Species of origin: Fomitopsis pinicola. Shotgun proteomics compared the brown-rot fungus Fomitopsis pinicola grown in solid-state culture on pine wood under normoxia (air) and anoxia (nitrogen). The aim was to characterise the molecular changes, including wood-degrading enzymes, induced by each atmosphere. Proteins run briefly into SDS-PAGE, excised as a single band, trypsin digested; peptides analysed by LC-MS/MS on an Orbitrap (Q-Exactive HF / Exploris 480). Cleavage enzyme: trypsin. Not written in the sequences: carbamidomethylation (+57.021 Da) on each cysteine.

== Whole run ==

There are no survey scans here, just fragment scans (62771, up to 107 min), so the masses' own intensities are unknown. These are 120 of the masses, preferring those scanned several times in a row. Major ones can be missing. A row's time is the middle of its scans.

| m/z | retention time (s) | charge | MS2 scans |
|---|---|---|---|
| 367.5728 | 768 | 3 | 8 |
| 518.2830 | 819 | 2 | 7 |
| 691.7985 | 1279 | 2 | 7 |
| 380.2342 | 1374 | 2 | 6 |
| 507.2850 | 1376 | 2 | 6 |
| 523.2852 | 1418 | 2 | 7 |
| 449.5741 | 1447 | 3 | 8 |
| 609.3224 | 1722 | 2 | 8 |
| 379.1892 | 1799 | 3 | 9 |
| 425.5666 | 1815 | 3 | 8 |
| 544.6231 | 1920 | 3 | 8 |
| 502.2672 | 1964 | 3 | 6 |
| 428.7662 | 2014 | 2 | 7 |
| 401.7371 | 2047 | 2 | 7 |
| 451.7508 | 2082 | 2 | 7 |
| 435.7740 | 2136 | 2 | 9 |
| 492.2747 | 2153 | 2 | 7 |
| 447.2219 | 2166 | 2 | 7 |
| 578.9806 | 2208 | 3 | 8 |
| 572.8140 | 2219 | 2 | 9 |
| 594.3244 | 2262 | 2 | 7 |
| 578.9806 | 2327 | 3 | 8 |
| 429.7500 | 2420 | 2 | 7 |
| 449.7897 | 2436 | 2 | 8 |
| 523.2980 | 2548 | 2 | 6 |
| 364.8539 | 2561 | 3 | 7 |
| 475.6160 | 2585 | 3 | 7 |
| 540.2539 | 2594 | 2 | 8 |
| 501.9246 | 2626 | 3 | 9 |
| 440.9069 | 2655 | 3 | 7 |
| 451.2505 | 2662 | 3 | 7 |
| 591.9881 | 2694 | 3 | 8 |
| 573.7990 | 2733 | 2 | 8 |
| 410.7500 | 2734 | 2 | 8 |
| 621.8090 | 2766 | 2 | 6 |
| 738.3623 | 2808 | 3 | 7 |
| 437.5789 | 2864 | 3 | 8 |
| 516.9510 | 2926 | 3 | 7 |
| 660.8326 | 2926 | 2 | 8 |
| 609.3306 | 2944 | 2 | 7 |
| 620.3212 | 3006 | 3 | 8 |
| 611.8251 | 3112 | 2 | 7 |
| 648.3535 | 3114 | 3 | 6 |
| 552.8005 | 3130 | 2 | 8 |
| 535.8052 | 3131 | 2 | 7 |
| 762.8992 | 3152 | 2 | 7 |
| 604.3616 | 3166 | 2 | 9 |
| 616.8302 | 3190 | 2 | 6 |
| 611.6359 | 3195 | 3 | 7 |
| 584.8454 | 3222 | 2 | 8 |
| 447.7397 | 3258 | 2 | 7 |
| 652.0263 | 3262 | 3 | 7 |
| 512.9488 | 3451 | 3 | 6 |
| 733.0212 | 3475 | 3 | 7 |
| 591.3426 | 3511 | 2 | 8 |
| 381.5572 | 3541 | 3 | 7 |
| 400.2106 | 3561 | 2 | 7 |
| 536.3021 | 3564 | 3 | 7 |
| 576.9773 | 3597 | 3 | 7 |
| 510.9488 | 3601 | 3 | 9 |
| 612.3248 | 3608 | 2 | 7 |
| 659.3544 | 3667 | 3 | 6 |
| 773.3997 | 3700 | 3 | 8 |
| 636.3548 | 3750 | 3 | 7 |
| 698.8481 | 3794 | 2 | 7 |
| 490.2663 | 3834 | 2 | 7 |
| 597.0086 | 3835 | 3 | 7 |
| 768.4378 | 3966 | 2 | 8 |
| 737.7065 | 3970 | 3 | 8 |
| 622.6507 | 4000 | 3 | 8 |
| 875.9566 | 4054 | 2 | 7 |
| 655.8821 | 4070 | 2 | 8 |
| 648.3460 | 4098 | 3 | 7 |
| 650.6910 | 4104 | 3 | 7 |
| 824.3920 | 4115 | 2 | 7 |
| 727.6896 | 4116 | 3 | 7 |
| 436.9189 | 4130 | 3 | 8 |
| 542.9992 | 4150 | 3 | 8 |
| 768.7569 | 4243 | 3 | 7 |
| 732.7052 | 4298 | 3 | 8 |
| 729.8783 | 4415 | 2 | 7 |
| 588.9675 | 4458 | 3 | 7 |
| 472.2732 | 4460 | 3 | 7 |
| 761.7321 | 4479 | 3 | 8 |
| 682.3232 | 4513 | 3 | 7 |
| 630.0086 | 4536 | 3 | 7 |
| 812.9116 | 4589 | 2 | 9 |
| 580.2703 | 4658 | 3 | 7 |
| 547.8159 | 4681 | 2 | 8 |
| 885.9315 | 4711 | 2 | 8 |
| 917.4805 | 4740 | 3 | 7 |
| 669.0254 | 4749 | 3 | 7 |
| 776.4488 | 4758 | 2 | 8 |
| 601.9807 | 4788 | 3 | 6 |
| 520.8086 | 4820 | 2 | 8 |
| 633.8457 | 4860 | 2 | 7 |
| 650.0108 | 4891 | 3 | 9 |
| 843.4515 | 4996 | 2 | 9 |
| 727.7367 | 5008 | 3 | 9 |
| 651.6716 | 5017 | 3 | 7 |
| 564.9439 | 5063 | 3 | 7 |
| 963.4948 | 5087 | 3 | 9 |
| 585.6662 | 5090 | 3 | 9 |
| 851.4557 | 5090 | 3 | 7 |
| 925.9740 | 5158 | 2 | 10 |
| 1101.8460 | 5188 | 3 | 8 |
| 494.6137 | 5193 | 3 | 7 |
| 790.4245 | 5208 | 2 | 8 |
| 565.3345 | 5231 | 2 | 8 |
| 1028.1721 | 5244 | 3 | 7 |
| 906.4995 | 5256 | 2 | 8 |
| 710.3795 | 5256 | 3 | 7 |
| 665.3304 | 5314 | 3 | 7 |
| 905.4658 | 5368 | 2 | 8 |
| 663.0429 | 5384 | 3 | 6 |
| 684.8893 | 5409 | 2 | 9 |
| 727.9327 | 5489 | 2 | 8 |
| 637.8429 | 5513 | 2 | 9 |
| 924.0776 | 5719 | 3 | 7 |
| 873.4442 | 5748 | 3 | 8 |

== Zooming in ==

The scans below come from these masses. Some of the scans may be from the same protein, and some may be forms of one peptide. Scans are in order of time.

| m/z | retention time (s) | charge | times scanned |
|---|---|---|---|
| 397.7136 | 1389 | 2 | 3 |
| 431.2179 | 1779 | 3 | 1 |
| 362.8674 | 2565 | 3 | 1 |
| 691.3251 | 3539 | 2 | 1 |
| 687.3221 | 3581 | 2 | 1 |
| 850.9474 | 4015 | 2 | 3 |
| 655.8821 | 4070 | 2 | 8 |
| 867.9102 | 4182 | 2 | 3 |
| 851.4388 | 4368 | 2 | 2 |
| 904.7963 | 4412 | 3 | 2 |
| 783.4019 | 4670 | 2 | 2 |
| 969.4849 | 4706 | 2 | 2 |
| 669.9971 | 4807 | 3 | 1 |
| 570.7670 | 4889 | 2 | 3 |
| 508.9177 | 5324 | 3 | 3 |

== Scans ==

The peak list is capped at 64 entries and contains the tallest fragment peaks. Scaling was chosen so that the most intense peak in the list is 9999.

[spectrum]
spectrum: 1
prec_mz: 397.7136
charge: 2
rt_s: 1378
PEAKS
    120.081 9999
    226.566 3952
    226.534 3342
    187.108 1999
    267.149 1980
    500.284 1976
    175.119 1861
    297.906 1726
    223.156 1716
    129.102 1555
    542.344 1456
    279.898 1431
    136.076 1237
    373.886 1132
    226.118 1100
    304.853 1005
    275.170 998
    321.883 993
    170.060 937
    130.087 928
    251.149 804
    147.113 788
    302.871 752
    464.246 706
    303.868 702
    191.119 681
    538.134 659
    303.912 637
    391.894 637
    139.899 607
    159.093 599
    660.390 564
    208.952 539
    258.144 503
Assignments: none made
Candidate sequences: not identified

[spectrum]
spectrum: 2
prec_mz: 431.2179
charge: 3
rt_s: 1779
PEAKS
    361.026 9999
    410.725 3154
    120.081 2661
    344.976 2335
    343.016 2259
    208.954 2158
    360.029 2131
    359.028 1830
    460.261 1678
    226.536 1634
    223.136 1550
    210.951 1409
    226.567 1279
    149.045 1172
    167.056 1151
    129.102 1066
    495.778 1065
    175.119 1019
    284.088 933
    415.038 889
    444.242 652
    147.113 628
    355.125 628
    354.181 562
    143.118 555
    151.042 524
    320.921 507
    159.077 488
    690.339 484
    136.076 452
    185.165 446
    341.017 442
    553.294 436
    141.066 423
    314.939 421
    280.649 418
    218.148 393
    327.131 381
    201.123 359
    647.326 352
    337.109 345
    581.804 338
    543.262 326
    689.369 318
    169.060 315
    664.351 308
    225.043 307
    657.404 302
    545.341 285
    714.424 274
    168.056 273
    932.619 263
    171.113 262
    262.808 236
Assignments:
  410.725 y6++
  120.081 F immonium
  460.261 y7++
  223.136 y3++
  495.778 y8++
  175.119 y1+
  284.088 b3-H2O+
  355.125 b4-H2O+
  354.181 y5++
  159.077 a2+
  690.339 y5-NH3+
  553.294 y9++
  280.649 y4++
  581.804 y10++
  543.262 y4-NH3+
  169.060 b2-H2O+
Candidate sequences:
1. EGDAVLFDNRR	very high

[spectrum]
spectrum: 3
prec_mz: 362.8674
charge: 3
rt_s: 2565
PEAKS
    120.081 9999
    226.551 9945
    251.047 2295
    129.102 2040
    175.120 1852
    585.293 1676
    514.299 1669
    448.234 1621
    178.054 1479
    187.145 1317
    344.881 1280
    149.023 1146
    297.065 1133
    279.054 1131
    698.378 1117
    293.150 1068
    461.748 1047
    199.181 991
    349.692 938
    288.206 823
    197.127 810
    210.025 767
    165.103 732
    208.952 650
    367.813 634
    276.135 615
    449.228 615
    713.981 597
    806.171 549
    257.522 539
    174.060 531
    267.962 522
Assignments:
  120.081 F immonium
  175.120 y1+
  585.293 y4+
  448.234 y3+
  698.378 y5+
  293.150 y4++
  461.748 y7-NH3++
  349.692 y5++
  288.206 y2+
  276.135 b2+
Candidate sequences:
1. FQILHCLR	very high

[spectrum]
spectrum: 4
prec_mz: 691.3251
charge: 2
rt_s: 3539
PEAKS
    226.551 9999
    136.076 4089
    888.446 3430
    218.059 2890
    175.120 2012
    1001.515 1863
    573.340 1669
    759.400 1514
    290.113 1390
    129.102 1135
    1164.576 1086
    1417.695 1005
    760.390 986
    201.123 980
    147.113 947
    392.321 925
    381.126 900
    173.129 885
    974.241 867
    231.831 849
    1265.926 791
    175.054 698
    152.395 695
Assignments:
  136.076 Y immonium
  888.446 y8+
  218.059 b2+
  175.120 y1+
  1001.515 y9+
  573.340 y5+
  759.400 y7+
  1164.576 y10+
  381.126 b3+
Candidate sequences:
1. GCYLEADAVLDR	very high

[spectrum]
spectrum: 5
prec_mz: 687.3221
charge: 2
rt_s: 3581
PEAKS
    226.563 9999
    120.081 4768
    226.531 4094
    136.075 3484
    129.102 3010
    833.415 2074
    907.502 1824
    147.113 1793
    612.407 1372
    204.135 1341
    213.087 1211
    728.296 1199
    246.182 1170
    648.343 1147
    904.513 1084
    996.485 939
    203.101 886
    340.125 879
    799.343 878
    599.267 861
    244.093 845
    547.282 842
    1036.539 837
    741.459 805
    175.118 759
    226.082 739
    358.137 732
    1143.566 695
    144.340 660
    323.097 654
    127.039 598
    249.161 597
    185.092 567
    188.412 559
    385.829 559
Assignments:
  120.081 F immonium
  136.075 Y immonium
  129.102 y1-H2O+
  833.415 y7+
  147.113 y1+
  213.087 b2-H2O+
  246.182 y2+
  648.343 y5+
  996.485 y8+
  203.101 a2+
  547.282 y4+
  1143.566 y9+
Candidate sequences:
1. ETFYGQTWDVK	very high

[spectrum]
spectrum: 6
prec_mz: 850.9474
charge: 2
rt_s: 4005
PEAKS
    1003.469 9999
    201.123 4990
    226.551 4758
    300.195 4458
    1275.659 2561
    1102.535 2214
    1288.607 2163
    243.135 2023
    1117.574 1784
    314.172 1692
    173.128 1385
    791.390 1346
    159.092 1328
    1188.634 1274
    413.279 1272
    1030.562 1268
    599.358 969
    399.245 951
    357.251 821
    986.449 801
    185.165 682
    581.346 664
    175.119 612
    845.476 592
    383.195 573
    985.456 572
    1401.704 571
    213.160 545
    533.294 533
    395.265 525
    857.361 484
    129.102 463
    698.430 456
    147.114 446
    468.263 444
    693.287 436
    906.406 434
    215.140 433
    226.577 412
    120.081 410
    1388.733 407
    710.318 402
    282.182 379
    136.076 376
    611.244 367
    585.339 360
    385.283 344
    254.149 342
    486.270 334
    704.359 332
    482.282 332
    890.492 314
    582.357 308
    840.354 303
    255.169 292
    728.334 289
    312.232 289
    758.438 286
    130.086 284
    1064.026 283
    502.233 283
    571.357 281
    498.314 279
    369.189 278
Assignments:
  1003.469 y10+
  201.123 b2+
  300.195 b3+
  1102.535 y11+
  1288.607 y12+
  173.128 a2+
  791.390 y8+
  159.092 W immonium
  413.279 b4+
  599.358 b5+
  986.449 y10-NH3+
  185.165 internal-VI-CO
  581.346 b5-H2O+
  985.456 y10-H2O+
  1401.704 y13+
  213.160 internal-VI
  533.294 y5+
  395.265 b4-H2O+
  129.102 y1-H2O+
  698.430 b6+
  147.114 y1+
  906.406 y9+
  282.182 b3-H2O+
  385.283 a4+
  704.359 y7+
  130.086 y1-NH3+
  502.233 y10++
Candidate sequences:
1. TVVIWVPDSGNGTVEK	very high
Likely also present: LEALSASGQSEVELLR (2+, m/z 851.45): y1+ 175.119, b2+ 243.135, b3+ 314.172, y6+ 758.438, y7+ 845.476, y12+ 1275.659, y13+ 1388.733

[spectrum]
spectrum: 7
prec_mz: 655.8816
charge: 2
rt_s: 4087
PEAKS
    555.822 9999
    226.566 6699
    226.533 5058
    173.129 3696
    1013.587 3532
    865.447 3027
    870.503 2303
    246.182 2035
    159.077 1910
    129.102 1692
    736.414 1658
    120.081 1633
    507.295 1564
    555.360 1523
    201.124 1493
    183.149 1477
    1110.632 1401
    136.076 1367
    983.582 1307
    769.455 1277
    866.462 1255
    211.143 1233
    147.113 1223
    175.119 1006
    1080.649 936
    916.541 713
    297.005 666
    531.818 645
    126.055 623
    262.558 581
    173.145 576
Assignments:
  870.503 y8+
  159.077 b2+
  555.360 y5+
  983.582 y9+
  769.455 y7+
  175.119 y1+
  1080.649 y10+
  531.818 y10-H2O++
Candidate sequences:
1. TGAPLTDVPGLIR via the M+1 peak	very high

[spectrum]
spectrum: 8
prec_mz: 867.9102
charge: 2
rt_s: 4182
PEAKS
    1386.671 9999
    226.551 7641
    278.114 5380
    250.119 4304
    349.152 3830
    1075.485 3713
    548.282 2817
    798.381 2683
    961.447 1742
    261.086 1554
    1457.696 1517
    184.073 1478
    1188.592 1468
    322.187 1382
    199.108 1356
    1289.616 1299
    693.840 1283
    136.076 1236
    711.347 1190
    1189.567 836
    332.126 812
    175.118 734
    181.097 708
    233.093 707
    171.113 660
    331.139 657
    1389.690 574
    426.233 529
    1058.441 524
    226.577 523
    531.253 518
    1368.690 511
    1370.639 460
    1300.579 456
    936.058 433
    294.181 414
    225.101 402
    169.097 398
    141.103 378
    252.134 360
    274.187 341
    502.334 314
Assignments:
  1386.671 y11+
  278.114 b2+
  250.119 a2+
  349.152 b3+
  1075.485 y8+
  548.282 y4+
  798.381 y6+
  961.447 y7+
  261.086 b2-NH3+
  1457.696 y12+
  322.187 y2+
  199.108 internal-PT
  1289.616 y10+
  693.840 y11++
  136.076 Y immonium
  711.347 y5+
  332.126 b3-NH3+
  175.118 y1+
  181.097 internal-PT-H2O
  171.113 internal-PT-CO
  331.139 b3-H2O+
  426.233 internal-PTLN
  531.253 y4-NH3+
  169.097 internal-AP
  141.103 internal-AP-CO
Candidate sequences:
1. NYAPTLNYSYPEFR	very high

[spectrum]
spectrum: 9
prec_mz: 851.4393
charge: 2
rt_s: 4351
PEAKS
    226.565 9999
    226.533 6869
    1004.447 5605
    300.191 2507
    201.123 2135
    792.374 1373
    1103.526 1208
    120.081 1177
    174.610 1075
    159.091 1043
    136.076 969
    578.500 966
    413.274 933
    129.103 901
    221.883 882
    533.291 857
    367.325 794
Against scan 6, this peptide measures about 0.98 Da heavier. Shared peaks include that scan's b2+, b3+, b4+ and y5+. Shifted by that mass: scan 6's y8+ to 792.374, y10+ to 1004.447, y11+ to 1103.526.
Assignments:
  1004.447 y10+
  300.191 b3+
  201.123 b2+
  792.374 y8+
  1103.526 y11+
  159.091 W immonium
  413.274 b4+
  129.103 y1-H2O+
  533.291 y5+
Candidate sequences:
1. TVVIWVPDSGN[Deamidated]GTVEK	high

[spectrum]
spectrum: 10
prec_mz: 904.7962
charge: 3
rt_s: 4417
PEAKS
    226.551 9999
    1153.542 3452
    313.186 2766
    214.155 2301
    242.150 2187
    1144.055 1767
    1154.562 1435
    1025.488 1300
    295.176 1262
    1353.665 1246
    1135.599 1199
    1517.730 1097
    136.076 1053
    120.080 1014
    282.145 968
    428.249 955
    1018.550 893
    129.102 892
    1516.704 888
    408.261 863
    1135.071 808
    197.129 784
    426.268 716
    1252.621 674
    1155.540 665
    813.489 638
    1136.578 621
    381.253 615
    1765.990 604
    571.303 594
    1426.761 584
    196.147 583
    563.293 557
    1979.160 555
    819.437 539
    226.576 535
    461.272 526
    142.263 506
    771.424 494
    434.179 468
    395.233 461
Assignments: none made
Candidate sequences: not identified

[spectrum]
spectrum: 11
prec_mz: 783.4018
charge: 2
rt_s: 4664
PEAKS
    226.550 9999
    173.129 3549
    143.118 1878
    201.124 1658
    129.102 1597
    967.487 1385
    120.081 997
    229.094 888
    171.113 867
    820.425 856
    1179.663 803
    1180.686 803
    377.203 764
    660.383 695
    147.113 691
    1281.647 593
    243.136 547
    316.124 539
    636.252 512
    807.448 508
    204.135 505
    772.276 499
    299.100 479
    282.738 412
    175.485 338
Assignments:
  143.118 a2+
  129.102 y1-H2O+
  967.487 y8+
  120.081 F immonium
  171.113 b2+
  820.425 y7+
  377.203 y3+
  660.383 y6+
  147.113 y1+
  1281.647 y11+
  316.124 internal-NNS
Candidate sequences:
1. AVNNSLFCGLLTEK	very high

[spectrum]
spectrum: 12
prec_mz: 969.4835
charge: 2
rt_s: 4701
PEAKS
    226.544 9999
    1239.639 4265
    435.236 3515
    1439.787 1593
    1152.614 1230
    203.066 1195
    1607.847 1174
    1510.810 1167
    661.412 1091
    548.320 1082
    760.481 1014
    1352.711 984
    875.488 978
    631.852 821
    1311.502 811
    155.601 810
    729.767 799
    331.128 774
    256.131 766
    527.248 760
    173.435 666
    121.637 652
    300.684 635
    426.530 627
Assignments:
  1239.639 y10+
  435.236 y3+
  1152.614 y9+
  203.066 b2+
  1607.847 y14+
  1510.810 y13+
  661.412 y5+
  548.320 y4+
  760.481 y6+
  1352.711 y11+
  875.488 y7+
  331.128 b3+
  256.131 internal-PAS
Candidate sequences:
1. SDQPASLSYNDVLLPYR	very high

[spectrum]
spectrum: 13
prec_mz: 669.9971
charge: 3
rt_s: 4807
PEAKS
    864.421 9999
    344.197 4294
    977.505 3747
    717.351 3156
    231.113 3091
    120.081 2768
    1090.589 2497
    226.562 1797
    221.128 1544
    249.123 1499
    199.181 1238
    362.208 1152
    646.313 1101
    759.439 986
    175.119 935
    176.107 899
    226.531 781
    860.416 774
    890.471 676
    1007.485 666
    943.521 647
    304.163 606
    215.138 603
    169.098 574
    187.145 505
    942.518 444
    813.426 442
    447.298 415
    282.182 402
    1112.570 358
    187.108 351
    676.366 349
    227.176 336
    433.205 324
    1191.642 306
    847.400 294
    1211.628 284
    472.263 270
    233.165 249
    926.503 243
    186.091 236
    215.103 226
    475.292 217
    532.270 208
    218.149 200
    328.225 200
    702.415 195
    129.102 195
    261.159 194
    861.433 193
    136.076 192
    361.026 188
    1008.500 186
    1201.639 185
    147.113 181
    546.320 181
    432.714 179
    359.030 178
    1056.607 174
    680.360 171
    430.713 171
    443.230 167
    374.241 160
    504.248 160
Assignments:
  120.081 F immonium
  175.119 y1+
  860.416 y16-NH3++
  813.426 y7+
  1112.570 y10+
  187.108 a2+
  676.366 y6+
  1211.628 y11+
  926.503 y8+
  215.103 b2+
  136.076 Y immonium
Candidate sequences:
1. VDGGASYFVDALHASETLR	high
Likely also present: FTLIFANVEER (2+, m/z 669.86): b2+ 249.123, y2+ 304.163, b3+ 362.208, y3+ 433.205, b4+ 475.292, y4+ 532.270, y5+ 646.313, y6+ 717.351, y7+ 864.421, y8+ 977.505, y9+ 1090.589, y10+ 1191.642

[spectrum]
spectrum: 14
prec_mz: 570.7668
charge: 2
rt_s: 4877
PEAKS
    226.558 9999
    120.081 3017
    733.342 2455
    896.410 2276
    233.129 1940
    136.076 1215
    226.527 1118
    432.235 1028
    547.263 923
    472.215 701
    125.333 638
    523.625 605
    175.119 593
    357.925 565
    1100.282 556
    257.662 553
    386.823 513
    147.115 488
Assignments:
  120.081 F immonium
  733.342 y5+
  896.410 y6+
  136.076 Y immonium
  432.235 y3+
  547.263 y4+
  175.119 y1+
Candidate sequences:
1. FPYWDWAR	very high

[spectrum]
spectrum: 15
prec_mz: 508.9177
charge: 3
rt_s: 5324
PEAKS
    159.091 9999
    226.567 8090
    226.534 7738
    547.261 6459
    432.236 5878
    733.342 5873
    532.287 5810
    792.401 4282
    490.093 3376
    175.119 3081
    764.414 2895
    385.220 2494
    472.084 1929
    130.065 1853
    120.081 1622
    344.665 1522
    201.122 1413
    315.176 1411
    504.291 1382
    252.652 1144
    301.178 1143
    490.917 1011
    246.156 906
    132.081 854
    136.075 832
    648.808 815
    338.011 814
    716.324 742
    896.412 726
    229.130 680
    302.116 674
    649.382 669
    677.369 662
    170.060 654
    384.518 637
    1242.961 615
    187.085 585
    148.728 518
Compared with scan 14, the neutral mass is about 384.21 Da heavier. The peaks in common include that scan's y1+, y3+, y4+, y5+ and y6+.
Assignments:
  159.091 W immonium
  547.261 y4+
  432.236 y3+
  733.342 y5+
  532.287 b4+
  792.401 b6+
  175.119 y1+
  764.414 a6+
  385.220 b3+
  120.081 F immonium
  201.122 a2+
  315.176 b5++
  504.291 a4+
  246.156 y2+
  136.075 Y immonium
  648.808 y9++
  716.324 y5-NH3+
  896.412 y6+
  229.130 y2-NH3+
  302.116 internal-WD
Candidate sequences:
1. DLRFPYWDWAR	very high

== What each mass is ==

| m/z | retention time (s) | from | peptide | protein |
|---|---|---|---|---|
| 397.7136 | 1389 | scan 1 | unknown | - |
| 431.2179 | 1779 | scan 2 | EGDAVLFDNRR | Clavaminate synthase-like protein (S8FL01) |
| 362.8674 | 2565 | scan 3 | FQILHCLR | Clavaminate synthase-like protein (S8FL01) |
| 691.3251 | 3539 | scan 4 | GCYLEADAVLDR | Clavaminate synthase-like protein (S8FL01) |
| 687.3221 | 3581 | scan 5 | ETFYGQTWDVK | Clavaminate synthase-like protein (S8FL01) |
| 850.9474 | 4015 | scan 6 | TVVIWVPDSGNGTVEK | tyrosinase (S8EQQ2) |
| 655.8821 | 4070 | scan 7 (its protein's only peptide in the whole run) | TGAPLTDVPGLIR via the M+1 peak | Pentacotripeptide-repeat region of PRORP domain-containing protein (S8DUT8) (rests on one peptide) |
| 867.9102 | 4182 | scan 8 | NYAPTLNYSYPEFR | tyrosinase (S8EQQ2) |
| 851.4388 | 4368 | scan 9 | TVVIWVPDSGN[Deamidated]GTVEK | tyrosinase (S8EQQ2) |
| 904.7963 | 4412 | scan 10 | unknown | - |
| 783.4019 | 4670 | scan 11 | AVNNSLFCGLLTEK | tyrosinase (S8EQQ2) |
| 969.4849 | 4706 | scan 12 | SDQPASLSYNDVLLPYR | Clavaminate synthase-like protein (S8FL01) |
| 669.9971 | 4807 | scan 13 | VDGGASYFVDALHASETLR | Clavaminate synthase-like protein (S8FL01) |
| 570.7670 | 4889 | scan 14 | FPYWDWAR | tyrosinase (S8EQQ2) |
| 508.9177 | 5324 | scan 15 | DLRFPYWDWAR | tyrosinase (S8EQQ2) |

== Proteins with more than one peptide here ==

- Scans 2, 3, 4, 5, 12 and 13: 6 peptides of Clavaminate synthase-like protein (FOMPIDRAFT_1023045, S8FL01, Fomitopsis schrenkii). These scans cover residues 32-48, 196-206, 236-243, 246-264, 355-365 and 394-405 of its 416 residues.
- Scans 6, 8, 9, 11, 14 and 15: 5 peptides of tyrosinase (FOMPIDRAFT_33295, S8EQQ2, Fomitopsis schrenkii). These scans cover residues 132-142, 158-187 and 368-381 of its 475 residues.